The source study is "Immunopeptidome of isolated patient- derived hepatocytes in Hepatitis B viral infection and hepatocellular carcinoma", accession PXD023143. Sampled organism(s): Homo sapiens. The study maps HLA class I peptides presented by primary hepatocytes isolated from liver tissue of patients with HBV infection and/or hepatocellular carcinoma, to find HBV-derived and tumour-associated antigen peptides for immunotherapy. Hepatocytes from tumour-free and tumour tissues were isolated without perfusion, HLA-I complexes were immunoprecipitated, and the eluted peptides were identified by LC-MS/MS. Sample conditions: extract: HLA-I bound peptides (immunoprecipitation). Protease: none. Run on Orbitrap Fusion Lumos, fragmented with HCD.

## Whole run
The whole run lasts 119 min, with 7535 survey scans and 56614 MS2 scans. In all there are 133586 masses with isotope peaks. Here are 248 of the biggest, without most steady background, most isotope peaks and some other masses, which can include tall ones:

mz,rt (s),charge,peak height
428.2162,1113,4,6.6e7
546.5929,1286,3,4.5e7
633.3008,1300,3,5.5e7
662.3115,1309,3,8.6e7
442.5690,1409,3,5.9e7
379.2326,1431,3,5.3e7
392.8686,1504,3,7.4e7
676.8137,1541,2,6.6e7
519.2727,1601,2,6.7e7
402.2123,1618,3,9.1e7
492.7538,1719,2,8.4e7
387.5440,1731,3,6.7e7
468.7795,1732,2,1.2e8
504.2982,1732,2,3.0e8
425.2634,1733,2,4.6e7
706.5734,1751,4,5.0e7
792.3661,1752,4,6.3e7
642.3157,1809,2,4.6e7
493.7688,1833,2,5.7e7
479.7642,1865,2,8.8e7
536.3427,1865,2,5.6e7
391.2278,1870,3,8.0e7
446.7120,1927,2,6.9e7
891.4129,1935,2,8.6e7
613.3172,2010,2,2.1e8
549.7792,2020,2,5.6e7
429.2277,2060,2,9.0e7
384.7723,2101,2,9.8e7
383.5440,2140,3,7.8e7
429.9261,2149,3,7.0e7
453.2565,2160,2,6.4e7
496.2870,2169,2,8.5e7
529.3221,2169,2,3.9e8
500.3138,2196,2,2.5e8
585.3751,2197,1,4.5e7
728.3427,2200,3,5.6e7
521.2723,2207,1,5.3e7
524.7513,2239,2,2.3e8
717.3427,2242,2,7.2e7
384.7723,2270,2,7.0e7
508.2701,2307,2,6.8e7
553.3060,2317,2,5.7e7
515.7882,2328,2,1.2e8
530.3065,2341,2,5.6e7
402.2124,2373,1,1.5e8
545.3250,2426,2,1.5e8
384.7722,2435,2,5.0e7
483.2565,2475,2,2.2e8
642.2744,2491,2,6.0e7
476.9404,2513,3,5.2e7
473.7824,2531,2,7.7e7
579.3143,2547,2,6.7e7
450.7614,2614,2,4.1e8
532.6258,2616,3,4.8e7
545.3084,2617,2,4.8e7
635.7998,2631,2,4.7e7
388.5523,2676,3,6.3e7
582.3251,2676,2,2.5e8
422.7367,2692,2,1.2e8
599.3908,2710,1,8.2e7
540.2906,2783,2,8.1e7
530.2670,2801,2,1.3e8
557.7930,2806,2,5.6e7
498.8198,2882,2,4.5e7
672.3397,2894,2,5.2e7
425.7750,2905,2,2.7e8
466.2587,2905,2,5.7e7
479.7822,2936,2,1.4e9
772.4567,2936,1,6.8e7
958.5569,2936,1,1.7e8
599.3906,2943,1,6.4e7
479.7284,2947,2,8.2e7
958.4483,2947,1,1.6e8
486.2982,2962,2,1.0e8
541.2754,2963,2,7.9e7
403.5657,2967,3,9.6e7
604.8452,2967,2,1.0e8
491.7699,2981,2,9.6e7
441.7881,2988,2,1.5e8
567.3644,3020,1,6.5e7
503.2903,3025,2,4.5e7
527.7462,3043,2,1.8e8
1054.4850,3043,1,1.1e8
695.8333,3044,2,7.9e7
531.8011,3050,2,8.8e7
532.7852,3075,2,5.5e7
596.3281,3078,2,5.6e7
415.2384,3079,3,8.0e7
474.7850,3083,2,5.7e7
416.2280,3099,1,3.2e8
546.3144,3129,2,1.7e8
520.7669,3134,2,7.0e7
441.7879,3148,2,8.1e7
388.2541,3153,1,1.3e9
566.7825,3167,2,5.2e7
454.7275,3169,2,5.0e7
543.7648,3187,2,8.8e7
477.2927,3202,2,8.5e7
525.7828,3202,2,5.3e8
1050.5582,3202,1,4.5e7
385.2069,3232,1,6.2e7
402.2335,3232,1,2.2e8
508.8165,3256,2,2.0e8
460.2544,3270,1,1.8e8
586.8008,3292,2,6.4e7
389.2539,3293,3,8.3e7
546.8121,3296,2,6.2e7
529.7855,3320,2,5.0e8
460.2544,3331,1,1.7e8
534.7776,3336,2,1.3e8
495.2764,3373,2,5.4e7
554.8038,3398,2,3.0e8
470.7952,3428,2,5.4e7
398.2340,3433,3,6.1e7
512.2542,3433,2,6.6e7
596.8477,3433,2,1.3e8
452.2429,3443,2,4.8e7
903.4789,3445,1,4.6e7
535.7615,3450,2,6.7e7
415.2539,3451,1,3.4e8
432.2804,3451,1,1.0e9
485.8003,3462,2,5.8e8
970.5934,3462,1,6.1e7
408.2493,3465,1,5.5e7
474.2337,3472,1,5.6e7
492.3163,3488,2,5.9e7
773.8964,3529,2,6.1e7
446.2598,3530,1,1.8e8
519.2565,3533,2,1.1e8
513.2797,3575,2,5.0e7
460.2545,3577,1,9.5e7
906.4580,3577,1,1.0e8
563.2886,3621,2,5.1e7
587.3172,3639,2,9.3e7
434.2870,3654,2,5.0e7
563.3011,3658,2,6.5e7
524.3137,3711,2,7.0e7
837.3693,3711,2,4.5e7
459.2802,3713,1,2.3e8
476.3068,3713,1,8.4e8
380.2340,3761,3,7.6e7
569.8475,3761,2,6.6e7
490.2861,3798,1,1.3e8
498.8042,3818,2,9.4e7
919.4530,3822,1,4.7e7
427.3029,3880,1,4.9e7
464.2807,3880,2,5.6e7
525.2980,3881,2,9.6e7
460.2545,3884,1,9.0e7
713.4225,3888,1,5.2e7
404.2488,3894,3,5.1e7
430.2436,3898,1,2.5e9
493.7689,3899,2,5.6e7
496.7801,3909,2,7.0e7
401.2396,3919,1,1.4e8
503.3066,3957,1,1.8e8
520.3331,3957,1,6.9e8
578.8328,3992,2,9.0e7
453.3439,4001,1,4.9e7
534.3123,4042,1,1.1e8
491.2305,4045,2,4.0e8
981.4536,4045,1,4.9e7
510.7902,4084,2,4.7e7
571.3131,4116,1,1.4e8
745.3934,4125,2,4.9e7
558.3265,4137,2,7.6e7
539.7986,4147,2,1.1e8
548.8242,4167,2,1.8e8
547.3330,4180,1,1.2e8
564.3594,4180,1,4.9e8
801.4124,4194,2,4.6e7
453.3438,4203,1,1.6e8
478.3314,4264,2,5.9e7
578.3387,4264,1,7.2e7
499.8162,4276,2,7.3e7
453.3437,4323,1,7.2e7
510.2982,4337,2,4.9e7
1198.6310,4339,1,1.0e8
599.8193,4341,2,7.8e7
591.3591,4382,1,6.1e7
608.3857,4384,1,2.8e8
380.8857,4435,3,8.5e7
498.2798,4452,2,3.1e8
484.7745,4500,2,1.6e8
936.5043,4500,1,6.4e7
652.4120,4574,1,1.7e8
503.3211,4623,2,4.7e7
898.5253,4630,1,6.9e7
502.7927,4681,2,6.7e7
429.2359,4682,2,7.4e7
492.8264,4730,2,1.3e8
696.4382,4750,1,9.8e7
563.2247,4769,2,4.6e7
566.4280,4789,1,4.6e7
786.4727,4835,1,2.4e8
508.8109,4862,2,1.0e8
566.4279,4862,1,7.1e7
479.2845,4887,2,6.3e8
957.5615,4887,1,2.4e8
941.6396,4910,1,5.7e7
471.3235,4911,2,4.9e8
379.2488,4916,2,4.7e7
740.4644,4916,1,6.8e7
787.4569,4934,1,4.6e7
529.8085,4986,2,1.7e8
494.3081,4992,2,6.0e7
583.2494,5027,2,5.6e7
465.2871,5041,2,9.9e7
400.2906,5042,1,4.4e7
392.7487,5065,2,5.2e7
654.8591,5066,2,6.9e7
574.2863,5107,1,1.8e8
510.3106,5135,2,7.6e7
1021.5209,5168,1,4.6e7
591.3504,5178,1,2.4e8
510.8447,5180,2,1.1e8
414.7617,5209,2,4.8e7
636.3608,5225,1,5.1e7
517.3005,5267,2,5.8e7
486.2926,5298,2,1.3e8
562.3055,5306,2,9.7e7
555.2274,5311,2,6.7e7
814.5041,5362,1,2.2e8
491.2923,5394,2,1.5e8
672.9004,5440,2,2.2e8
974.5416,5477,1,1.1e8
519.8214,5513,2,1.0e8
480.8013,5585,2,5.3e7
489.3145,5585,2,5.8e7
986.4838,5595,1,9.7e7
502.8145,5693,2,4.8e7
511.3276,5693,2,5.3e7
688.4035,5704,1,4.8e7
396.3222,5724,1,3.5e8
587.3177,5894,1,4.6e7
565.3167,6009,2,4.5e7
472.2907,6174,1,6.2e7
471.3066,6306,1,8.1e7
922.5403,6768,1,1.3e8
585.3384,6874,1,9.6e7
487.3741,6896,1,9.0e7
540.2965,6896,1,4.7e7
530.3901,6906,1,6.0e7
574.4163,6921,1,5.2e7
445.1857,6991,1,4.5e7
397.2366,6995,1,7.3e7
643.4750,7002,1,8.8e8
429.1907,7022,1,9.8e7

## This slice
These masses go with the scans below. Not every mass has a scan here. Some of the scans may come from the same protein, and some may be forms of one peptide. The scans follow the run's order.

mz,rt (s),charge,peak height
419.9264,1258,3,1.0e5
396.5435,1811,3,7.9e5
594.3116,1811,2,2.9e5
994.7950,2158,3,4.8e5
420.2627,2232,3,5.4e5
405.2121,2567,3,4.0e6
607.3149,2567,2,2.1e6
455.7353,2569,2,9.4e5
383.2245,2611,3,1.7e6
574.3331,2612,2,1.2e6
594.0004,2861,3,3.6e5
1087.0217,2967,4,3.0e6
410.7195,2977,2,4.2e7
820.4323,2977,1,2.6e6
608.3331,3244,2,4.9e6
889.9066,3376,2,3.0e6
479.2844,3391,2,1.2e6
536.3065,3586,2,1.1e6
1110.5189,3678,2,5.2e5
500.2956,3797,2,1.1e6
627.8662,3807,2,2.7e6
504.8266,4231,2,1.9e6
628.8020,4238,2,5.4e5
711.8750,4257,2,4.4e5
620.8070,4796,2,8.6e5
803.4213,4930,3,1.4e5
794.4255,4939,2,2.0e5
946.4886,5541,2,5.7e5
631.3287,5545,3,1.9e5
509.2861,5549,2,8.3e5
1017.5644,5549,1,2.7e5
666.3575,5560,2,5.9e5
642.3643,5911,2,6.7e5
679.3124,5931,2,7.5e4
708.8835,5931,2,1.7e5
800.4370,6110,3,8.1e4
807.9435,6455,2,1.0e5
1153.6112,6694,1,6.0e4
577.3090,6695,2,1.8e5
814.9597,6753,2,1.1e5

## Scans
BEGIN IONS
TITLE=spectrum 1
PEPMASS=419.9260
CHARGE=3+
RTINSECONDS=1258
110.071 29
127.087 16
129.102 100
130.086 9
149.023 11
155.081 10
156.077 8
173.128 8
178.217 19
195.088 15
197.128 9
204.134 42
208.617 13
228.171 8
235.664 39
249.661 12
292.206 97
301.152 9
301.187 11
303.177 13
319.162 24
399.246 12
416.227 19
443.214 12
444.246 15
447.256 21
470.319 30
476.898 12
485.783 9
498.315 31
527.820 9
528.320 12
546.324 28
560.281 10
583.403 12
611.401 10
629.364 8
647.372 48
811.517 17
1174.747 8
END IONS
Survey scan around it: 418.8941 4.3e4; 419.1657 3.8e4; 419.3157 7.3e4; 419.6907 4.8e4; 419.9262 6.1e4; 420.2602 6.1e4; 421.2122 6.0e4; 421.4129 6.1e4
What each peak is: 204.134 (y2 +GK), 319.162 (y3 +D), 447.256 (y4 +K), 546.324 (y5 +V), 647.372 (y6 +T), 399.246 (b4), 498.315 (b5 +V), 249.661 (b5^2), 611.401 (b6 +I), 811.517 (b8 +TV), 527.820 (b10^2 +KD), 129.102 (y1-H2O), 130.086 (y1-NH3), 301.152 (y3-H2O), 528.320 (y5-H2O), 629.364 (y6-H2O), 470.319 (a5), 583.403 (a6), 444.246 (internal TVKD)
Best match: GRKGVITVKDGK
Probability: 0.99
From: 60 kDa heat shock protein, mitochondrial (HSPD1, P10809)

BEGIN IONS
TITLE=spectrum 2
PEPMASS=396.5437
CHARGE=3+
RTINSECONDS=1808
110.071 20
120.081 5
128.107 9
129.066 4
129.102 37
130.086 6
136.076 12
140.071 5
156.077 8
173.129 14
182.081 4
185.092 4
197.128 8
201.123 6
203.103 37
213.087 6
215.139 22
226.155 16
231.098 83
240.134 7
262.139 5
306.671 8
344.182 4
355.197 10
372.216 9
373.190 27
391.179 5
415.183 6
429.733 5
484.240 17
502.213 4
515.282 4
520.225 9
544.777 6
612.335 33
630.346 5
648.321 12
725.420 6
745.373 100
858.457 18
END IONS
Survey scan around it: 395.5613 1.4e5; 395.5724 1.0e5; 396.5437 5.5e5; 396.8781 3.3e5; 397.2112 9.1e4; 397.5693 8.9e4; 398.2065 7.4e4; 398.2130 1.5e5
What each peak is: 262.139 (y2 +KD), 391.179 (y3 +E), 520.225 (y4 +E), 648.321 (y5 +K), 745.373 (y6 +P), 373.190 (y6^2), 858.457 (y7 +I), 429.733 (y7^2), 544.777 (y9^2 +TE), 201.123 (b2 +VT), 502.213 (y4-H2O), 173.129 (a2), 344.182 (internal TEI), 355.197 (internal PKE), 484.240 (internal PKEE), 515.282 (internal KEEK), 612.335 (internal PKEEK)
Best match: VTEIPKEEKD
Probability: 0.99
From: 60 kDa heat shock protein, mitochondrial (HSPD1, P10809)

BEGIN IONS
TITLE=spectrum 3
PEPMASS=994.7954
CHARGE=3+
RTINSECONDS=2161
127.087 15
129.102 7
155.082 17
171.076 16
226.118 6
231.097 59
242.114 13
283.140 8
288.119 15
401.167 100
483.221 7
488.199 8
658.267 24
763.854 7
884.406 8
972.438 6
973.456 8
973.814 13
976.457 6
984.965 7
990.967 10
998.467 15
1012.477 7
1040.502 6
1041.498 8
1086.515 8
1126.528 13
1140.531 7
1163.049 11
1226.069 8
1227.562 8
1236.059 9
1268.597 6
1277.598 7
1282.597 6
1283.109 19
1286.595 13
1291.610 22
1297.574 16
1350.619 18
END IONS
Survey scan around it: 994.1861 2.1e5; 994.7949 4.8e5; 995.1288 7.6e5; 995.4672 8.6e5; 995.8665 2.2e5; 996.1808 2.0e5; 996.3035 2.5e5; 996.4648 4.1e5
What each peak is: none
Best match: no confident match

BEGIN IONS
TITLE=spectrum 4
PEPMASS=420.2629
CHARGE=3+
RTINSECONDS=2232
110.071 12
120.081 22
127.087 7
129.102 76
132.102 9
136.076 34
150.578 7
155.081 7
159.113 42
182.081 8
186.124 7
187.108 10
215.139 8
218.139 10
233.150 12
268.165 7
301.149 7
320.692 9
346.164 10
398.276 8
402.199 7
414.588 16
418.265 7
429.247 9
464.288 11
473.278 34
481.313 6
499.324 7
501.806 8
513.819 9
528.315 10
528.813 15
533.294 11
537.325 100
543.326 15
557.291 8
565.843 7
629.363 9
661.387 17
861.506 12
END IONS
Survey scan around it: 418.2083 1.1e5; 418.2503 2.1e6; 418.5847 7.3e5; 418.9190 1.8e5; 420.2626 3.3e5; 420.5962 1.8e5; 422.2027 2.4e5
What each peak is: 132.102 (y1 +L), 233.150 (y2 +T), 418.265 (y4 +GK), 533.294 (y5 +D), 661.387 (y6 +K), 861.506 (y8 +TV), 565.843 (y11^2 +GVI), 186.124 (b2 +KG), 398.276 (b4 +VI), 499.324 (b5 +T), 513.819 (b10^2), 215.139 (y2-H2O), 268.165 (b3-NH3), 481.313 (b5-H2O), 414.588 (prec-NH3^3), 301.149 (internal KDG), 402.199 (internal DGKT), 429.247 (internal KDGK)
Best match: KGVITVKDGKTL
Probability: 0.99
From: 60 kDa heat shock protein, mitochondrial (HSPD1, P10809)

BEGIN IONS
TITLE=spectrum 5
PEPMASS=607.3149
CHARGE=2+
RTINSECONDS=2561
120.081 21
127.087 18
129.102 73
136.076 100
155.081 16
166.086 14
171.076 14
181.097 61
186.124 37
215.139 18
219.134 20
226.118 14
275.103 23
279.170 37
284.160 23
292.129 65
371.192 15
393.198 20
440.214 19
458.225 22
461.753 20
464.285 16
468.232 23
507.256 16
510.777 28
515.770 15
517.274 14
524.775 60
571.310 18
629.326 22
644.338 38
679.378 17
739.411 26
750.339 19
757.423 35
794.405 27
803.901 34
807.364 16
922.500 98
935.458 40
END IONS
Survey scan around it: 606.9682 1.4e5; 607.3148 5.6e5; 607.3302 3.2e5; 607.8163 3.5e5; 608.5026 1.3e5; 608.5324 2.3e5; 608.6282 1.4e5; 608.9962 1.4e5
What each peak is: 166.086 (y1 +F), 279.170 (y2 +L), 464.285 (y4 +GK), 679.378 (y6 +SQ), 794.405 (y7 +D), 922.500 (y8 +K), 461.753 (y8^2), 292.129 (b2 +YQ), 750.339 (b6), 807.364 (b7 +G), 935.458 (b8 +K), 468.232 (b8^2), 524.775 (b9^2 +L), 517.274 (y9-NH3^2), 275.103 (b2-NH3), 515.770 (b9-H2O^2), 186.124 (internal GK), 120.081 (imm. F), 136.076 (imm. Y)
Best match: YQKDSQGKLF
Probability: 0.99
From: Fructose-bisphosphate aldolase B (ALDOB, P05062)

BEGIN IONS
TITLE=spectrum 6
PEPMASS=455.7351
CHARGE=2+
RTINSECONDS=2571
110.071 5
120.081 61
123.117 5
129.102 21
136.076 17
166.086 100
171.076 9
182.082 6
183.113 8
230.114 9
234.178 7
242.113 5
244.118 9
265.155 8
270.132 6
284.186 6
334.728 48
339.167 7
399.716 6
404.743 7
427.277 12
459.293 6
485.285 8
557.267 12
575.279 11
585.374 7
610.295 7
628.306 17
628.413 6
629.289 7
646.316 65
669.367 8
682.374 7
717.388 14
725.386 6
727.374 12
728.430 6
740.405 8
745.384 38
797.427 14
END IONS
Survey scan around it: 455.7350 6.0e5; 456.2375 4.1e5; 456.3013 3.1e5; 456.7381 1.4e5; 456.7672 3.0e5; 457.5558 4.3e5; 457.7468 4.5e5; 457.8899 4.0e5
What each peak is: 166.086 (y1 +F), 265.155 (y2 +V), 575.279 (b6), 646.316 (b7 +A), 745.384 (b8 +V), 557.267 (b6-H2O), 628.306 (b7-H2O), 629.289 (b7-NH3), 727.374 (b8-H2O), 717.388 (a8), 120.081 (imm. F)
Best match: KSNGTSAVF
Probability: 0.90
From: Muscleblind-like protein 2 (MBNL2, Q5VZF2)

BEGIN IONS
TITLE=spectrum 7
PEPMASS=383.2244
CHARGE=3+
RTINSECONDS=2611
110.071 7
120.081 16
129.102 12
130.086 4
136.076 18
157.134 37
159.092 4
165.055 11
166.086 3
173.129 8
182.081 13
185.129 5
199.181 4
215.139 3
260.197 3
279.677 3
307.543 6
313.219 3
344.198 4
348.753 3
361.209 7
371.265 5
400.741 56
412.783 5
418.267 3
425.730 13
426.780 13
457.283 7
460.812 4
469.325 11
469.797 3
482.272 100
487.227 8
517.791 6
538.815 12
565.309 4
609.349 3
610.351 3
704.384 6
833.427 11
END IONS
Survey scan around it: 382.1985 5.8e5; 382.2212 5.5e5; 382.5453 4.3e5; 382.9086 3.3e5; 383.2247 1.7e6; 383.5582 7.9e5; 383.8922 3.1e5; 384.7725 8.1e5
What each peak is: 182.081 (y1 +Y), 565.309 (y4 +VQR), 361.209 (y5^2 +R), 425.730 (y6^2 +E), 482.272 (y7^2 +I), 538.815 (y8^2 +I), 185.129 (b2 +AI), 704.384 (y5-NH3), 833.427 (y6-NH3), 157.134 (a2), 136.076 (imm. Y)
Best match: AIIERVQRY
Probability: 0.99
From: Eukaryotic translation initiation factor 3 subunit C-like protein (EIF3CL, B5ME19) (or a close relative)

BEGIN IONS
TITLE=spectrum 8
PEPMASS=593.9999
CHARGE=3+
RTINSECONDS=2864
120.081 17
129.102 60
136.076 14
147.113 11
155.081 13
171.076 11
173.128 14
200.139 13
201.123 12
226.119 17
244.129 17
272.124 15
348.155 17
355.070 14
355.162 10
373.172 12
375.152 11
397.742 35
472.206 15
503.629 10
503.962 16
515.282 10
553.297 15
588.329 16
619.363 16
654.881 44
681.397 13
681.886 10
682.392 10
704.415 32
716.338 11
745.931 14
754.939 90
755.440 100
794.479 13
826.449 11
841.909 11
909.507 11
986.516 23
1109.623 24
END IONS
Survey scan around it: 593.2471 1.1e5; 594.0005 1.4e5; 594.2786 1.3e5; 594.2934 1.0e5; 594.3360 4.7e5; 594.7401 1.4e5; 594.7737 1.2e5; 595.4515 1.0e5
What each peak is: 147.113 (y1 +K), 553.297 (y4 +DKY), 681.397 (y5 +K), 794.479 (y6 +L), 397.742 (y6^2), 909.507 (y7 +D), 1109.623 (y9 +SI), 619.363 (y10^2 +K), 654.881 (y11^2 +A), 704.415 (y12^2 +V), 754.939 (y13^2 +T), 503.629 (y13^3), 272.124 (b3 +DGV), 373.172 (b4 +T), 986.516 (b10), 129.102 (y1-H2O), 745.931 (y13-H2O^2), 355.162 (b4-H2O), 244.129 (a3), 588.329 (prec-NH3^3), 173.128 (internal VT-CO), 200.139 (internal AK), 201.123 (internal VT), 136.076 (imm. Y), 503.962 (y13^3 M+1), 755.440 (y13^2 M+1)
Best match: DGVTVAKSIDLKDKYK
Probability: 0.99
From: 60 kDa heat shock protein, mitochondrial (HSPD1, P10809)

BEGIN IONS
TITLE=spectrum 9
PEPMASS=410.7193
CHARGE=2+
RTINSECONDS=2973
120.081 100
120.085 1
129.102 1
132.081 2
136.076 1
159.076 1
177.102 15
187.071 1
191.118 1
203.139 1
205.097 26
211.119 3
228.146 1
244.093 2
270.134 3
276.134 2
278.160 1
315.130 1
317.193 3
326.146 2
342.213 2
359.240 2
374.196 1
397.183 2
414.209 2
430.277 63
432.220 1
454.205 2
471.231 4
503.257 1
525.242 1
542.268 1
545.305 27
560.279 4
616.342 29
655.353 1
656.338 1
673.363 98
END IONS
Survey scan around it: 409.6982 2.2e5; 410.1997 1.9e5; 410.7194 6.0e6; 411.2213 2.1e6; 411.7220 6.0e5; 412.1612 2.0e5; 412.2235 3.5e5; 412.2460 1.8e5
What each peak is: 203.139 (y2 +AL), 359.240 (y3 +R), 430.277 (y4 +A), 545.305 (y5 +D), 616.342 (y6 +A), 673.363 (y7 +G), 205.097 (b2 +FG), 276.134 (b3 +A), 342.213 (y3-NH3), 655.353 (y7-H2O), 656.338 (y7-NH3), 177.102 (a2), 159.076 (internal AD-CO), 187.071 (internal AD), 228.146 (internal AR), 244.093 (internal GAD), 315.130 (internal GADA), 414.209 (internal ADAR), 120.081 (imm. F)
Best match: FGADARAL
Probability: 0.99
From: 60 kDa heat shock protein, mitochondrial (HSPD1, P10809)

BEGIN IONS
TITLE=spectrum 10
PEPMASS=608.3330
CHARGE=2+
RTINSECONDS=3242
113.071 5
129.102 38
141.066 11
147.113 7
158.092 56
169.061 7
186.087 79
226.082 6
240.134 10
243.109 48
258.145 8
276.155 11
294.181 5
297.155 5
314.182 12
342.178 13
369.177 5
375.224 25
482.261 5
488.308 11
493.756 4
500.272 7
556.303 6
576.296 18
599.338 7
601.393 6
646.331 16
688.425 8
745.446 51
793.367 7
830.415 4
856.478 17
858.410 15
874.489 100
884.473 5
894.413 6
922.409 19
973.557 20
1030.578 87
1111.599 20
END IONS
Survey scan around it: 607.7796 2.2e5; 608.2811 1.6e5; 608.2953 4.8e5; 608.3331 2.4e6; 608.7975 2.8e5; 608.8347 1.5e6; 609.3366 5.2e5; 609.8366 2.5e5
What each peak is: 147.113 (y1 +K), 276.155 (y2 +E), 375.224 (y3 +V), 488.308 (y4 +I), 601.393 (y5 +L), 688.425 (y6 +S), 745.446 (y7 +G), 874.489 (y8 +E), 973.557 (y9 +V), 1030.578 (y10 +G), 186.087 (b2 +NA), 243.109 (b3 +G), 342.178 (b4 +V), 129.102 (y1-H2O), 258.145 (y2-H2O), 856.478 (y8-H2O), 169.061 (b2-NH3), 226.082 (b3-NH3), 158.092 (a2), 314.182 (a4)
Best match: NAGVEGSLIVEK
Probability: 0.99
From: 60 kDa heat shock protein, mitochondrial (HSPD1, P10809)

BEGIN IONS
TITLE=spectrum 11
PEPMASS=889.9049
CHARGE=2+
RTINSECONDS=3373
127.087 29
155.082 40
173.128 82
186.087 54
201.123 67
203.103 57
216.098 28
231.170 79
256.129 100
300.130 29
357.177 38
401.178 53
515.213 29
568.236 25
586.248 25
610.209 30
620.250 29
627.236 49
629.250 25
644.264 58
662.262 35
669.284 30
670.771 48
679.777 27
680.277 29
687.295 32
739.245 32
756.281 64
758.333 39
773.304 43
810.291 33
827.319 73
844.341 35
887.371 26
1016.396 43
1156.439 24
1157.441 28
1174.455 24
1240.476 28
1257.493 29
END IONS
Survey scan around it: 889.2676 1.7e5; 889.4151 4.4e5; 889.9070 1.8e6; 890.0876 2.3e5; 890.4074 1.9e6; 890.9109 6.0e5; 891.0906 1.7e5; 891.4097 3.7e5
What each peak is: 231.170 (y2 +VL), 186.087 (b2 +AN), 300.130 (b3 +N), 401.178 (b4 +T), 644.264 (b6 +NE), 773.304 (b7 +E), 844.341 (b8 +A), 1016.396 (b10 +GD), 1174.455 (b12 +GT), 627.236 (b6-NH3), 756.281 (b7-NH3), 827.319 (b8-NH3), 1156.439 (b12-H2O), 1157.441 (b12-NH3), 1257.493 (b13-H2O), 173.128 (internal TV-CO), 201.123 (internal TV), 203.103 (internal TT), 216.098 (internal NT)
Best match: ANNTNEEAGDGTTTATVL
Probability: 0.99
From: 60 kDa heat shock protein, mitochondrial (HSPD1, P10809)

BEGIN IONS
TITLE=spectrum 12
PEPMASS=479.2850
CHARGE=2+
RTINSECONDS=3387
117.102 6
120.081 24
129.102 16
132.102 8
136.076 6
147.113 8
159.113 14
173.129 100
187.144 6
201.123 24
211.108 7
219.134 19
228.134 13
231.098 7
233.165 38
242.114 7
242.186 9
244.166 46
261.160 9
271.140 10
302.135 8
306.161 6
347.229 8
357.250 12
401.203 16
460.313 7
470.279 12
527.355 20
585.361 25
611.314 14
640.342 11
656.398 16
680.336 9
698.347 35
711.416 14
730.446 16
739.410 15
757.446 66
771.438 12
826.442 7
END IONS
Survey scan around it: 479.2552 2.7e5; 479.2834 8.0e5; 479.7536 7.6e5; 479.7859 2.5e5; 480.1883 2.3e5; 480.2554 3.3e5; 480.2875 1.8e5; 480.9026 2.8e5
What each peak is: 147.113 (y1 +K), 244.166 (y2 +P), 357.250 (y3 +L), 527.355 (y5 +AV), 656.398 (y6 +E), 757.446 (y7 +T), 201.123 (b2 +SL), 129.102 (y1-H2O), 173.129 (a2), 470.279 (prec-H2O^2), 231.098 (internal TE), 302.135 (internal TEA), 401.203 (internal TEAV)
Best match: SLTEAVLPK
Probability: 0.99
From: Protein NipSnap homolog 1 (NIPSNAP1, Q9BPW8)

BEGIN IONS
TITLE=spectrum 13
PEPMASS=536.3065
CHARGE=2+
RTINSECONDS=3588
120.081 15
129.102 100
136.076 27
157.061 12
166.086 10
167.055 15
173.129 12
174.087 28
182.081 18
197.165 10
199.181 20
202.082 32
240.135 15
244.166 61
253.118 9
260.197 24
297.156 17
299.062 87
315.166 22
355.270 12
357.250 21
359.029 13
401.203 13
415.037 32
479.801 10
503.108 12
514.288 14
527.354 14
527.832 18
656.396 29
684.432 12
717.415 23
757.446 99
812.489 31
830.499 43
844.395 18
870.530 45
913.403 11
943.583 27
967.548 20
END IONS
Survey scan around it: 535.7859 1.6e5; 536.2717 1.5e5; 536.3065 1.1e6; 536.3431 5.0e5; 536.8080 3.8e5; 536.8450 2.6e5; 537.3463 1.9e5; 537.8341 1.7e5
Against scan 12, this peptide measures about 114.04 Da heavier. The peaks in common include that scan's y2, y3, y5, y6 and y7. Shifted by that mass: that scan's b2 to 315.166 (b3 here).
What each peak is: 244.166 (y2 +PK), 357.250 (y3 +L), 527.354 (y5 +AV), 656.396 (y6 +E), 757.446 (y7 +T), 870.530 (y8 +L), 202.082 (b2 +NS), 315.166 (b3 +L), 129.102 (y1-H2O), 297.156 (b3-H2O), 174.087 (a2), 401.203 (internal TEAV)
Best match: NSLTEAVLPK
Probability: 0.99
From: Protein NipSnap homolog 1 (NIPSNAP1, Q9BPW8)
Apparently also in the isolation window: KLISELQKL/2 at m/z 536.34, with 260.197 (y2), 355.270 (b3), 684.432 (b6), 717.415 (y6), 812.489 (b7), 830.499 (y7), 943.583 (y8)

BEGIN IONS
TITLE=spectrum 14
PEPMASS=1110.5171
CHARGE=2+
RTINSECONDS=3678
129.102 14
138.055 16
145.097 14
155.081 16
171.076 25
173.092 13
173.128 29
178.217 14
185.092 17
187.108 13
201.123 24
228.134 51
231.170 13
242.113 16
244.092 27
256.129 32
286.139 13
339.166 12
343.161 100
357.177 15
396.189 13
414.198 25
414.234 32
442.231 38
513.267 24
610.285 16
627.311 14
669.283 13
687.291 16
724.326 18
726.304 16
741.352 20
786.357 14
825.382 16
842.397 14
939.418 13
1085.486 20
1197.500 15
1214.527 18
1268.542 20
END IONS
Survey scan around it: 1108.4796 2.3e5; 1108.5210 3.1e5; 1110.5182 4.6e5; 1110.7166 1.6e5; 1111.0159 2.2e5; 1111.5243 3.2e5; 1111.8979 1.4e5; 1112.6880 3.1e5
Relative to scan 11, the neutral mass is about 441.22 Da heavier. Recurring here: scan 11's y2. Shifted by that mass: scan 11's b2 to 627.311 (b6 here), b3 to 741.352 (b7 here), b4 to 842.397 (b8 here), b6 to 1085.486 (b10 here), b7 to 1214.527 (b11 here).
What each peak is: 231.170 (y2 +VL), 228.134 (b2 +VQ), 343.161 (b3 +D), 442.231 (b4 +V), 513.267 (b5 +A), 627.311 (b6 +N), 741.352 (b7 +N), 842.397 (b8 +T), 1085.486 (b10 +NE), 1214.527 (b11 +E), 610.285 (b6-NH3), 724.326 (b7-NH3), 939.418 (b9-NH3), 1197.500 (b11-NH3), 1268.542 (b12-NH3), 414.234 (a4), 145.097 (internal TA-CO), 155.081 (internal TA-H2O), 173.092 (internal TA), 173.128 (internal TV-CO), 201.123 (internal TV), 244.092 (internal QD), 286.139 (internal DVA), 414.198 (internal QDVA)
Best match: VQDVANNTNEEAGDGTTTATVL
Probability: 0.90
From: 60 kDa heat shock protein, mitochondrial (HSPD1, P10809)

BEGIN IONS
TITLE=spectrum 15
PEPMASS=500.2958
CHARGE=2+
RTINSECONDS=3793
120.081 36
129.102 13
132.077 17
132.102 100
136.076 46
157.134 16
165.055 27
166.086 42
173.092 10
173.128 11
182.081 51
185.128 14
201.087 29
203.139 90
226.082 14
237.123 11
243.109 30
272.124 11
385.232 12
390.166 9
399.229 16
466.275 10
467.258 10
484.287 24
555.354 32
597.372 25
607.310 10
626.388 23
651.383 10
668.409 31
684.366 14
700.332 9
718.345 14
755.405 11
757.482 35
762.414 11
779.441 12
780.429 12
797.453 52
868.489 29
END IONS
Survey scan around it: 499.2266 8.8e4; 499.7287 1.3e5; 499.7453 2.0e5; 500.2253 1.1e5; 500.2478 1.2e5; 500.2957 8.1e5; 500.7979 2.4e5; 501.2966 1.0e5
What each peak is: 132.102 (y1 +L), 203.139 (y2 +A), 757.482 (y7), 243.109 (b2 +NQ), 484.287 (b4 +KL), 597.372 (b5 +L), 668.409 (b6 +A), 797.453 (b7 +E), 399.229 (b7^2), 868.489 (b8 +A), 185.128 (y2-H2O), 226.082 (b2-NH3), 466.275 (b4-H2O), 467.258 (b4-NH3), 651.383 (b6-NH3), 779.441 (b7-H2O), 780.429 (b7-NH3), 173.092 (internal AE-CO), 201.087 (internal AE), 272.124 (internal AEA)
Best match: NQKLLAEAL
Probability: 0.99
From: Protein kinase C delta type (PRKCD, Q05655)

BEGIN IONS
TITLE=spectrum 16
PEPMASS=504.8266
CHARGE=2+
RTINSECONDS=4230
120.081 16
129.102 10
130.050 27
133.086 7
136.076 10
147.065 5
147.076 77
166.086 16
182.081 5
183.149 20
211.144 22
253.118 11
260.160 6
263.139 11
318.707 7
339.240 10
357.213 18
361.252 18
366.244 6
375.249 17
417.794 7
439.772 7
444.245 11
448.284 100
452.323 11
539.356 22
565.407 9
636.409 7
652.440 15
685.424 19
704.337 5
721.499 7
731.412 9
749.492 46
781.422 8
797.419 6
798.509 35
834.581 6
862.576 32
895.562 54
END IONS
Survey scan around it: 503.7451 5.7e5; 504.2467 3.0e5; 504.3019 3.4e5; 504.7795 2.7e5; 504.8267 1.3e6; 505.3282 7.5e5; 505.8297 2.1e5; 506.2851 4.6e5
What each peak is: 147.076 (y1 +Q), 260.160 (y2 +L), 357.213 (y3 +P), 444.245 (y4 +S), 685.424 (y6 +KI), 798.509 (y7 +L), 895.562 (y8 +P), 448.284 (y8^2), 211.144 (b2 +IP), 452.323 (b4 +LK), 565.407 (b5 +I), 652.440 (b6 +S), 749.492 (b7 +P), 375.249 (b7^2), 862.576 (b8 +L), 130.050 (y1-NH3), 439.772 (y8-NH3^2), 366.244 (b7-H2O^2), 183.149 (a2), 721.499 (a7), 834.581 (a8), 339.240 (internal PLK), 539.356 (internal PLKIS), 636.409 (internal PLKISP)
Best match: IPLKISPLQ
Probability: 0.99
From: Protein NipSnap homolog 1 (NIPSNAP1, Q9BPW8)

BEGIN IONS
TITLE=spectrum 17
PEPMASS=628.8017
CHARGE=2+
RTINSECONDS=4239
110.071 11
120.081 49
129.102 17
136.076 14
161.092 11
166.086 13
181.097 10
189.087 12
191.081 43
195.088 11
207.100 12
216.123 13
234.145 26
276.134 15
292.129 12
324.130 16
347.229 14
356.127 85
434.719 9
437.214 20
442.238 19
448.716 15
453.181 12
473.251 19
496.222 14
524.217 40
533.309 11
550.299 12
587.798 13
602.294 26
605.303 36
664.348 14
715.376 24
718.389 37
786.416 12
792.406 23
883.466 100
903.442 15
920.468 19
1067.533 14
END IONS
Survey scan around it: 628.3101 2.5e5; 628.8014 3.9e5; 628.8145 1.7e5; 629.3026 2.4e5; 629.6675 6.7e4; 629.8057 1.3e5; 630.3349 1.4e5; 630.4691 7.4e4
What each peak is: 166.086 (y1 +F), 473.251 (y4 +GHI), 602.294 (y5 +E), 715.376 (y6 +L), 786.416 (y7 +A), 883.466 (y8 +P), 442.238 (y8^2), 356.127 (b3-H2O), 453.181 (b4-H2O), 524.217 (b5-H2O), 195.088 (internal GH), 324.130 (internal EGH), 437.214 (internal LEGH), 605.303 (internal PALEGH), 110.071 (imm. H), 120.081 (imm. F)
Best match: EPM[Oxidation]PALEGHIF
Probability: 0.99
From: Xylulose kinase (XYLB, O75191)
Apparently also in the isolation window: STFQQMWISK/2 at m/z 628.31, with 189.087 (b2), 234.145 (y2), 347.229 (y3), 533.309 (y4), 664.348 (y5), 792.406 (y6), 920.468 (y7), 1067.533 (y8)

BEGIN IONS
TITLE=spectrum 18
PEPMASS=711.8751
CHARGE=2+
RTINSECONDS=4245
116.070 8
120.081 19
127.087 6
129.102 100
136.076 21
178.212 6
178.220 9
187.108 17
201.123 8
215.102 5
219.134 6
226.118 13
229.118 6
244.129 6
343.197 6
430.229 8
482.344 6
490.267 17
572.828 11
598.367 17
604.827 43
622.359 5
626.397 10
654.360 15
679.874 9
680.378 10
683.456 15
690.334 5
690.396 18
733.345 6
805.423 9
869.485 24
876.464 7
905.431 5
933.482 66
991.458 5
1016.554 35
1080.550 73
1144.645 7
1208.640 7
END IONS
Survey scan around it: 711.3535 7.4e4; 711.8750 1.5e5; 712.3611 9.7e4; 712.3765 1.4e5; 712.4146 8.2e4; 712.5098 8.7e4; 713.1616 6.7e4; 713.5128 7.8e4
What each peak is: 690.396 (y6), 805.423 (y7 +D), 876.464 (y8 +A), 933.482 (y9 +G), 1080.550 (y10 +F), 1208.640 (y11 +K), 604.827 (y11^2), 654.360 (y12^2 +V), 215.102 (b2 +DV), 343.197 (b3 +K), 490.267 (b4 +F), 733.345 (b7 +GAD), 626.397 (y6-CH4SO), 869.485 (y9-CH4SO), 1016.554 (y10-CH4SO), 1144.645 (y11-CH4SO), 572.828 (y11-CH4SO^2), 622.359 (y12-CH4SO^2), 187.108 (a2), 679.874 (prec-CH4SO^2), 120.081 (imm. F), 680.378 (prec-CH4SO^2 M+1)
Best match: DVKFGADARALM[Oxidation]L
Probability: 0.99
From: 60 kDa heat shock protein, mitochondrial (HSPD1, P10809)

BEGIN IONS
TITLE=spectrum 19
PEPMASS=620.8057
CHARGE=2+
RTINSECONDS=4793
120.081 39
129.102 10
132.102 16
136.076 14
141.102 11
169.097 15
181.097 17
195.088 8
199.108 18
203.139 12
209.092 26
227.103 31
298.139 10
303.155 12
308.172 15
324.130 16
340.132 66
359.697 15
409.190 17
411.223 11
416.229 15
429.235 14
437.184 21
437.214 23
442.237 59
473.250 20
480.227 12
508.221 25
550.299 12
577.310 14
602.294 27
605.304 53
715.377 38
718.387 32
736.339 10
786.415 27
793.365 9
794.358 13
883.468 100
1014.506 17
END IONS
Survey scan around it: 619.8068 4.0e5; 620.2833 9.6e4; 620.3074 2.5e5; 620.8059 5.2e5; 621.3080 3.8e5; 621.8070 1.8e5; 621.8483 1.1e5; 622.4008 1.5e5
Against scan 17, this peptide measures about 15.99 Da lighter. Shared peaks include scan 17's y4, y5, y6, y7, y8 and y8^2.
What each peak is: 416.229 (y3 +HIF), 473.250 (y4 +G), 602.294 (y5 +E), 715.377 (y6 +L), 786.415 (y7 +A), 883.468 (y8 +P), 442.237 (y8^2), 1014.506 (y9 +M), 227.103 (b2 +EP), 209.092 (b2-H2O), 340.132 (b3-H2O), 437.184 (b4-H2O), 508.221 (b5-H2O), 199.108 (a2), 141.102 (internal PA-CO), 169.097 (internal PA), 195.088 (internal GH), 308.172 (internal GHI), 324.130 (internal EGH), 411.223 (internal PALE), 437.214 (internal LEGH), 605.304 (internal PALEGH), 120.081 (imm. F)
Best match: EPMPALEGHIF
Probability: 0.99
From: Xylulose kinase (XYLB, O75191)

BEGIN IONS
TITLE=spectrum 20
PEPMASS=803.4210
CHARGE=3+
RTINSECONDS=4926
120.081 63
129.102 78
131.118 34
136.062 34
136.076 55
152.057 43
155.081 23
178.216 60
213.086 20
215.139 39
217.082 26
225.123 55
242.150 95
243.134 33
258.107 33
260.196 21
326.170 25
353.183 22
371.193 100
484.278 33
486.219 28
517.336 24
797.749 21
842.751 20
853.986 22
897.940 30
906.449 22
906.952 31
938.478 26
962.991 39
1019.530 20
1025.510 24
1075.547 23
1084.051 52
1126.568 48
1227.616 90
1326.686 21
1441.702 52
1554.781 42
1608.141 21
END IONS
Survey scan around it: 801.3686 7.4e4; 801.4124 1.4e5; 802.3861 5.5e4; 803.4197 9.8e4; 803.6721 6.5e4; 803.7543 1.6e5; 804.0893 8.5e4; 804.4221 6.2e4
What each peak is: 260.196 (y2 +KL), 517.336 (y4 +KE), 938.478 (y7 +EYE), 1025.510 (y8 +S), 1126.568 (y9 +T), 1227.616 (y10 +T), 1326.686 (y11 +V), 1441.702 (y12 +D), 1554.781 (y13 +L), 906.449 (y15^2 +EQ), 962.991 (y16^2 +I), 1019.530 (y17^2 +I), 1084.051 (y18^2 +E), 242.150 (b2 +IQ), 371.193 (b3 +E), 484.278 (b4 +I), 897.940 (y15-NH3^2), 1075.547 (y18-NH3^2), 225.123 (b2-NH3), 353.183 (b3-H2O), 797.749 (prec-NH3^3), 215.139 (internal EI-CO), 217.082 (internal SE), 243.134 (internal EI), 258.107 (internal QE), 486.219 (internal EQLD), 136.076 (imm. Y), 906.952 (y15^2 M+1)
Best match: IQEIIEQLDVTTSEYEKEKL
Probability: 0.99
From: 60 kDa heat shock protein, mitochondrial (HSPD1, P10809)

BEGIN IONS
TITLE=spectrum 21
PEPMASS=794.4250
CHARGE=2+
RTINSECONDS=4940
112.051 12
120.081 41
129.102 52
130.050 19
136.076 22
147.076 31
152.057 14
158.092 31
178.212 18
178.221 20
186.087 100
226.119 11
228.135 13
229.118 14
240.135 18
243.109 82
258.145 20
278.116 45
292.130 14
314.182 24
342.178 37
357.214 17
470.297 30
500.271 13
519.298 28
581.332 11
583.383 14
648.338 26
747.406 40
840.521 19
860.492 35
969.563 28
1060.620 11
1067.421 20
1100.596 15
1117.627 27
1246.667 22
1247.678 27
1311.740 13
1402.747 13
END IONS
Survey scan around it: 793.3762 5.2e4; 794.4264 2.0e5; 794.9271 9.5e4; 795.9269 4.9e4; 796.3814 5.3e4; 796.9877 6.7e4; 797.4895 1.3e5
Against scan 10, the neutral mass is about 372.18 Da heavier. The peaks in common include scan 10's b2, b3 and b4. Shifted by that mass: scan 10's y1 to 519.298 (y4 here), y2 to 648.338 (y5 here), y3 to 747.406 (y6 here), y4 to 860.492 (y7 here), y7 to 1117.627 (y10 here).
What each peak is: 147.076 (y1 +Q), 278.116 (y2 +M), 519.298 (y4 +KI), 648.338 (y5 +E), 747.406 (y6 +V), 860.492 (y7 +I), 1117.627 (y10 +GSL), 1246.667 (y11 +E), 186.087 (b2 +NA), 243.109 (b3 +G), 342.178 (b4 +V), 130.050 (y1-NH3), 1100.596 (y10-NH3), 158.092 (a2), 314.182 (a4), 228.135 (internal AGV), 229.118 (internal VE), 240.135 (internal EK-H2O), 258.145 (internal EK), 357.214 (internal VEK), 470.297 (internal IVEK), 1247.678 (y11 M+1)
Best match: NAGVEGSLIVEKIMQ
Probability: 0.99
From: 60 kDa heat shock protein, mitochondrial (HSPD1, P10809)

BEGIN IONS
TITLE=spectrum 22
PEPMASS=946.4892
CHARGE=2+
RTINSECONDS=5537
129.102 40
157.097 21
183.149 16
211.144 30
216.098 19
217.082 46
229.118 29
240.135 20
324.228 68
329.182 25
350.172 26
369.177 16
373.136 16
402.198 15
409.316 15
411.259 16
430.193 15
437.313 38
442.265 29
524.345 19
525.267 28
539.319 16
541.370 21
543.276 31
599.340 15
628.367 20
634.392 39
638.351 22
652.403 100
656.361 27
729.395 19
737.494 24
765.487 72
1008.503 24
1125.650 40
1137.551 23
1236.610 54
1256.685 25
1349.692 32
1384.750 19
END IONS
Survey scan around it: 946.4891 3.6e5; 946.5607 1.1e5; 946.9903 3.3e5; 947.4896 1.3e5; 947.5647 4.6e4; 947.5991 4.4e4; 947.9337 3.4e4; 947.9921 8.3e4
What each peak is: 1008.503 (y9), 1137.551 (y10 +E), 1236.610 (y11 +V), 1349.692 (y12 +I), 157.097 (b2 +GV), 430.193 (b5 +EGS), 543.276 (b6 +L), 656.361 (b7 +I), 1125.650 (b11), 1256.685 (b12 +M), 1384.750 (b13 +Q), 229.118 (y2-H2O), 525.267 (b6-H2O), 638.351 (b7-H2O), 129.102 (a2), 402.198 (a5), 628.367 (a7)
Best match: GVEGSLIVEKIMQSSSEV
Probability: 0.99
From: 60 kDa heat shock protein, mitochondrial (HSPD1, P10809)

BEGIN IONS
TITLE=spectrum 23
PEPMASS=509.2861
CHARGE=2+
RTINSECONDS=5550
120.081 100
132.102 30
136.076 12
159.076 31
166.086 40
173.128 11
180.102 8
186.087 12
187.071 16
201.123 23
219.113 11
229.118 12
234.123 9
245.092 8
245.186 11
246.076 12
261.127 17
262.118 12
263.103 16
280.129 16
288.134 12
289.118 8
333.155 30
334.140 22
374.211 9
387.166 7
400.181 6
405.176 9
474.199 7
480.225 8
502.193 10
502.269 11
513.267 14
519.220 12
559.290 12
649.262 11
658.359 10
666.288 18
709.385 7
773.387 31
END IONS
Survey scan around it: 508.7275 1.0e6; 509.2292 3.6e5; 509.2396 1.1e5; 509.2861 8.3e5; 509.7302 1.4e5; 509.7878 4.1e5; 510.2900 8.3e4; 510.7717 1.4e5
What each peak is: 132.102 (y1 +L), 245.186 (y2 +L), 261.127 (b2 +LM[Oxidation]), 374.211 (b3 +L), 502.269 (b4 +Q), 559.290 (b5 +G), 658.359 (b6 +V), 773.387 (b7 +D), 709.385 (b7-CH4SO)
Best match: LM[Oxidation]LQGVDLL
Probability: 0.99
From: 60 kDa heat shock protein, mitochondrial (HSPD1, P10809)

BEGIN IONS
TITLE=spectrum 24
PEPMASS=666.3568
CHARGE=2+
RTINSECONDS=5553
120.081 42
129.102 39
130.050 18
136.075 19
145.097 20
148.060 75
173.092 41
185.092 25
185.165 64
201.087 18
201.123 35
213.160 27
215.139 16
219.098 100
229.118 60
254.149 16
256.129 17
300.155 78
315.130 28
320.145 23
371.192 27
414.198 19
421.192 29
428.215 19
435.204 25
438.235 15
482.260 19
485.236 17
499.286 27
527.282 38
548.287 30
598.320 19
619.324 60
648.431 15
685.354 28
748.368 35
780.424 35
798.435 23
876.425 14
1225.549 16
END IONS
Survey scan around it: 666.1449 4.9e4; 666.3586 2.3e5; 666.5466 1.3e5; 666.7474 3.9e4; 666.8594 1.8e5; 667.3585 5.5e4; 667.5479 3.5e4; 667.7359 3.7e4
What each peak is: 148.060 (y1 +E), 219.098 (y2 +A), 320.145 (y3 +T), 421.192 (y4 +T), 229.118 (b2 +LD), 300.155 (b3 +A), 371.192 (b4 +A), 428.215 (b5 +G), 527.282 (b6 +V), 598.320 (b7 +A), 685.354 (b8 +S), 798.435 (b9 +L), 130.050 (y1-H2O), 201.087 (y2-H2O), 780.424 (b9-H2O), 201.123 (a2), 499.286 (a6), 145.097 (internal TA-CO), 173.092 (internal TA), 215.139 (internal LT), 315.130 (internal DAAG)
Best match: LDAAGVASLLTTAE
Probability: 0.99
From: 60 kDa heat shock protein, mitochondrial (HSPD1, P10809)

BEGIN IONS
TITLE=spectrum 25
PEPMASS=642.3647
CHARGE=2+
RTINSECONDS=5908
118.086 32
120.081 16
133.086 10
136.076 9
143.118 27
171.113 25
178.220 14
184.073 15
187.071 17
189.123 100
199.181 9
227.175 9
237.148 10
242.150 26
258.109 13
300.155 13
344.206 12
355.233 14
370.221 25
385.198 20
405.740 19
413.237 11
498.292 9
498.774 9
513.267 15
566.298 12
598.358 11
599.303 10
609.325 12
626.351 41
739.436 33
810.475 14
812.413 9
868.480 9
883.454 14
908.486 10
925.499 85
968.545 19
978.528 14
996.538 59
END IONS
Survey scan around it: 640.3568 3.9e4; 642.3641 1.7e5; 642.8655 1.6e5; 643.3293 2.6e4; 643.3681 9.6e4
What each peak is: 118.086 (y1 +V), 189.123 (y2 +A), 242.150 (b2 +LQ), 513.267 (b5 +GVD), 626.351 (b6 +L), 739.436 (b7 +L), 810.475 (b8 +A), 925.499 (b9 +D), 996.538 (b10 +A), 171.113 (y2-H2O), 868.480 (y9-H2O), 609.325 (b6-NH3), 978.528 (b10-H2O), 598.358 (a6), 968.545 (a10), 187.071 (internal AD), 199.181 (internal LL-CO), 227.175 (internal LL), 258.109 (internal ADA), 300.155 (internal LAD), 413.237 (internal DLLA)
Best match: LQGVDLLADAVAV
Probability: 0.99
From: 60 kDa heat shock protein, mitochondrial (HSPD1, P10809)

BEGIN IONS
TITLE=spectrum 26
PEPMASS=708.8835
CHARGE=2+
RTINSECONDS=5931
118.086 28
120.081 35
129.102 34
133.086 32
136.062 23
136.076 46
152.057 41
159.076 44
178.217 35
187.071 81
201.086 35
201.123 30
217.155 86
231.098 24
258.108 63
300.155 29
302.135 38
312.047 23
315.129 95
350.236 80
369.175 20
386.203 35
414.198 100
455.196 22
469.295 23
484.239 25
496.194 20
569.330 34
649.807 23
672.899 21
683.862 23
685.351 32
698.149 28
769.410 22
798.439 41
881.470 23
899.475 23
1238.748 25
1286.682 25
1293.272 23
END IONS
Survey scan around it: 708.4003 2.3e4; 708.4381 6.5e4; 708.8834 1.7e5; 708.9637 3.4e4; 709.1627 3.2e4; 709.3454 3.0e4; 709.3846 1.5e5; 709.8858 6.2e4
What each peak is: 118.086 (y1 +V), 217.155 (y2 +V), 187.071 (b2 +DA), 258.108 (b3 +A), 315.129 (b4 +G), 414.198 (b5 +V), 685.351 (b8 +ASL), 798.439 (b9 +L), 899.475 (b10 +T), 881.470 (b10-H2O), 159.076 (a2), 386.203 (a5), 201.086 (internal AE), 201.123 (internal SL), 300.155 (internal AEV), 302.135 (internal TAE)
Best match: DAAGVASLLTTAEVV
Probability: 0.99
From: 60 kDa heat shock protein, mitochondrial (HSPD1, P10809)

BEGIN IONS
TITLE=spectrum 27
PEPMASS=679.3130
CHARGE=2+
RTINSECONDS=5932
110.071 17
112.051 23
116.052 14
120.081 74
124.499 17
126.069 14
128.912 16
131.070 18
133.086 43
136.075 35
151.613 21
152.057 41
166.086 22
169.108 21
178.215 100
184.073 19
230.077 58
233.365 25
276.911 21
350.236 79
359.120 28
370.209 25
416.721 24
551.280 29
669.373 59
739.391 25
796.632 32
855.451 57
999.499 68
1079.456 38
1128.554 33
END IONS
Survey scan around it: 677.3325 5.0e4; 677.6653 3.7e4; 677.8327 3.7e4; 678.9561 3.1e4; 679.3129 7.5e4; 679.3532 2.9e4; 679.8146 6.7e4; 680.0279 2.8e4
What each peak is: 166.086 (y1 +F), 669.373 (y5), 855.451 (y6 +W), 999.499 (y8 +GS), 1128.554 (y9 +E), 230.077 (b2 +DN), 359.120 (b3 +E), 1079.456 (b9), 120.081 (imm. F)
Best match: DNEGSWFRSLF
Probability: 0.99
From: Protein NipSnap homolog 1 (NIPSNAP1, Q9BPW8)

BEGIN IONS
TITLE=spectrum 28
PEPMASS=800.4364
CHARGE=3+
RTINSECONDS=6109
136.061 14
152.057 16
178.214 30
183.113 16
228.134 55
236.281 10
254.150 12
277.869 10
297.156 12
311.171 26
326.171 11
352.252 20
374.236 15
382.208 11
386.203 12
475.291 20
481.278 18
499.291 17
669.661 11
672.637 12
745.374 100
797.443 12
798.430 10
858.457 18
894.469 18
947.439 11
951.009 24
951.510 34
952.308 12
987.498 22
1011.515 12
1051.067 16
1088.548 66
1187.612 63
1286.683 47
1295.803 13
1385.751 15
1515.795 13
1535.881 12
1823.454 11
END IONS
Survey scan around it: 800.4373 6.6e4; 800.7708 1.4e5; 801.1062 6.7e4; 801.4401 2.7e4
What each peak is: 745.374 (y6), 858.457 (y7 +I), 987.498 (y8 +E), 1088.548 (y9 +T), 1187.612 (y10 +V), 1286.683 (y11 +V), 1385.751 (y12 +V), 894.469 (y16^2), 951.009 (y17^2 +L), 1051.067 (y19^2 +SL), 228.134 (b3 +AGV), 386.203 (b5 +AS), 499.291 (b6 +L), 481.278 (b6-H2O), 951.510 (y17^2 M+1)
Best match: AGVASLLTTAEVVVTEIPKEEKD
Probability: 0.99
From: 60 kDa heat shock protein, mitochondrial (HSPD1, P10809)

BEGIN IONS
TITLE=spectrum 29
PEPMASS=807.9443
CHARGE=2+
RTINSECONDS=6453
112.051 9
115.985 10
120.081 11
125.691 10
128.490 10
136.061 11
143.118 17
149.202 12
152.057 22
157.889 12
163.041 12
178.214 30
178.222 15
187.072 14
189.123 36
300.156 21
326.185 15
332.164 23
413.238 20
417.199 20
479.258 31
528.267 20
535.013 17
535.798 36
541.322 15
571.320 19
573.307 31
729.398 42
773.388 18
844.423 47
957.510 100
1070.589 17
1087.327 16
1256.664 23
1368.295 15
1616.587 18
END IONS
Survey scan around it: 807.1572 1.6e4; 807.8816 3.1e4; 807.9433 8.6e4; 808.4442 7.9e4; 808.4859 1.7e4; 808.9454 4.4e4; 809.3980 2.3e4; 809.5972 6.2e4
Against scan 25, this peptide measures about 331.16 Da heavier. Shared peaks include that scan's y2. Shifted by that mass: scan 25's b2 to 573.307 (b5 here), b5 to 844.423 (b8 here), b6 to 957.510 (b9 here), b7 to 1070.589 (b10 here), b9 to 1256.664 (b12 here).
What each peak is: 189.123 (y2 +AV), 332.164 (b3 +ALM[Oxidation]), 573.307 (b5 +LQ), 729.398 (b7 +GV), 844.423 (b8 +D), 957.510 (b9 +L), 1070.589 (b10 +L), 1256.664 (b12 +AD), 187.072 (internal AD), 300.156 (internal LAD), 413.238 (internal DLLA)
Best match: ALM[Oxidation]LQGVDLLADAVAV
Probability: 0.99
From: 60 kDa heat shock protein, mitochondrial (HSPD1, P10809)

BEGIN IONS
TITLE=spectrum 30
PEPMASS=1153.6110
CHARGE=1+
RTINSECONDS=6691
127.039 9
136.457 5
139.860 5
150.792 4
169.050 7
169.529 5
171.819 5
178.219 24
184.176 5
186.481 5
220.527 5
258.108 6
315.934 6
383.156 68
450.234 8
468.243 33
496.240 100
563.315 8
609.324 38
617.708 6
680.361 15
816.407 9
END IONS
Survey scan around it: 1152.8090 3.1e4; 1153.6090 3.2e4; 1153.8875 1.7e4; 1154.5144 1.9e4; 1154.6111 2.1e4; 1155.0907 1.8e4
Compared with scan 25, the neutral mass is about 130.11 Da lighter. Shifted by that mass: scan 25's b5 to 383.156 (b4 here), b6 to 496.240 (b5 here), b7 to 609.324 (b6 here), b8 to 680.361 (b7 here).
What each peak is: 383.156 (b4), 496.240 (b5 +L), 609.324 (b6 +L), 680.361 (b7 +A), 468.243 (a5), 258.108 (internal ADA)
Best match: [Gln->pyro-Glu]-QGVDLLADAVAV
Probability: 0.90
From: 60 kDa heat shock protein, mitochondrial (HSPD1, P10809)

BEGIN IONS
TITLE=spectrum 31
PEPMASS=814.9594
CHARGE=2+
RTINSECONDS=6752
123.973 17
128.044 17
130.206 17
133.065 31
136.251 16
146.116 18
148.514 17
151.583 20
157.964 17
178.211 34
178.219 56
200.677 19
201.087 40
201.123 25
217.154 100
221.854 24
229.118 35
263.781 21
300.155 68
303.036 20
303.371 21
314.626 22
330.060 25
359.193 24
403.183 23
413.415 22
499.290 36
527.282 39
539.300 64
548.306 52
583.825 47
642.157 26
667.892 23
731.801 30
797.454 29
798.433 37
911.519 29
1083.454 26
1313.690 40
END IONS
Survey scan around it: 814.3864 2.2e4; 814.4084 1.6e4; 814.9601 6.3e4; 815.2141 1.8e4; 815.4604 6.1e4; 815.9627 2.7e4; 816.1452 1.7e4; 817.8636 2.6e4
Relative to scan 24, this peptide measures about 297.21 Da heavier. Recurring here: that scan's b2, b3, b6 and b9.
What each peak is: 217.154 (y2 +VV), 229.118 (b2 +LD), 300.155 (b3 +A), 527.282 (b6 +AGV), 798.433 (b9 +ASL), 911.519 (b10 +L), 1313.690 (b14), 201.123 (a2), 499.290 (a6), 403.183 (internal TTAE)
Best match: LDAAGVASLLTTAEVVV
Probability: 0.90
From: 60 kDa heat shock protein, mitochondrial (HSPD1, P10809)

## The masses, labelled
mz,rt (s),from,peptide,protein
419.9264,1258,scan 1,GRKGVITVKDGK,HSPD1
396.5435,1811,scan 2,VTEIPKEEKD,HSPD1
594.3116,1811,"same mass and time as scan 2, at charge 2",VTEIPKEEKD,HSPD1
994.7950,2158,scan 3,unknown,-
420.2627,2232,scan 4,KGVITVKDGKTL,HSPD1
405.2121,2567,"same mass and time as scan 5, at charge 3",YQKDSQGKLF,ALDOB
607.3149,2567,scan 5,YQKDSQGKLF,ALDOB
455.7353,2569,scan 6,KSNGTSAVF,MBNL2
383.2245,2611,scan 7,AIIERVQRY,EIF3CL (or a close relative)
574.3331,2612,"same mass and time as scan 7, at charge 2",AIIERVQRY,EIF3CL (or a close relative)
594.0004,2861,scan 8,DGVTVAKSIDLKDKYK,HSPD1
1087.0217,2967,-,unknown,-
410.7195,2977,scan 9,FGADARAL,HSPD1
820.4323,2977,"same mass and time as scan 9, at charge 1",FGADARAL,HSPD1
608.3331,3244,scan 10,NAGVEGSLIVEK,HSPD1
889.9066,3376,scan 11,ANNTNEEAGDGTTTATVL,HSPD1
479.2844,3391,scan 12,SLTEAVLPK,NIPSNAP1
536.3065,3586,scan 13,NSLTEAVLPK,NIPSNAP1
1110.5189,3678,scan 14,VQDVANNTNEEAGDGTTTATVL,HSPD1
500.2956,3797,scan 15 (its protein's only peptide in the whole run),NQKLLAEAL,PRKCD (rests on one peptide)
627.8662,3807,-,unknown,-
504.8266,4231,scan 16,IPLKISPLQ,NIPSNAP1
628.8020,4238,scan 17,EPM[Oxidation]PALEGHIF,XYLB
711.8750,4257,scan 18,DVKFGADARALM[Oxidation]L,HSPD1
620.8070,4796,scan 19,EPMPALEGHIF,XYLB
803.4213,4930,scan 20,IQEIIEQLDVTTSEYEKEKL,HSPD1
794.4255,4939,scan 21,NAGVEGSLIVEKIMQ,HSPD1
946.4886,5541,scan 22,GVEGSLIVEKIMQSSSEV,HSPD1
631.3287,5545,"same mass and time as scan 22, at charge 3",GVEGSLIVEKIMQSSSEV,HSPD1
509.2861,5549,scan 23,LM[Oxidation]LQGVDLL,HSPD1
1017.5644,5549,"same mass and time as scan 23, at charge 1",LM[Oxidation]LQGVDLL,HSPD1
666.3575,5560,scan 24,LDAAGVASLLTTAE,HSPD1
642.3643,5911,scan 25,LQGVDLLADAVAV,HSPD1
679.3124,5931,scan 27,DNEGSWFRSLF,NIPSNAP1
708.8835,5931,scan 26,DAAGVASLLTTAEVV,HSPD1
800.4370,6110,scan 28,AGVASLLTTAEVVVTEIPKEEKD,HSPD1
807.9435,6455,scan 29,ALM[Oxidation]LQGVDLLADAVAV,HSPD1
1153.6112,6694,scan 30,[Gln->pyro-Glu]-QGVDLLADAVAV,HSPD1
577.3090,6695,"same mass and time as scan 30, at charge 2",[Gln->pyro-Glu]-QGVDLLADAVAV,HSPD1
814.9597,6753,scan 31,LDAAGVASLLTTAEVVV,HSPD1

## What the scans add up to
- Scans 1, 2, 4, 8, 9, 10, 11, 14, 18, 20, 21, 22, 23, 24, 25, 26, 28, 29, 30 and 31: 20 peptides of 60 kDa heat shock protein, mitochondrial (HSPD1, P10809). These scans cover residues 29-53, 76-91, 98-119, 194-207, 371-390, 482-501 and 530-555 of its 573 residues.
- Scans 12, 13, 16 and 27: 4 peptides of Protein NipSnap homolog 1 (NIPSNAP1, Q9BPW8). These scans cover residues 38-48, 88-97 and 276-284 of its 284 residues.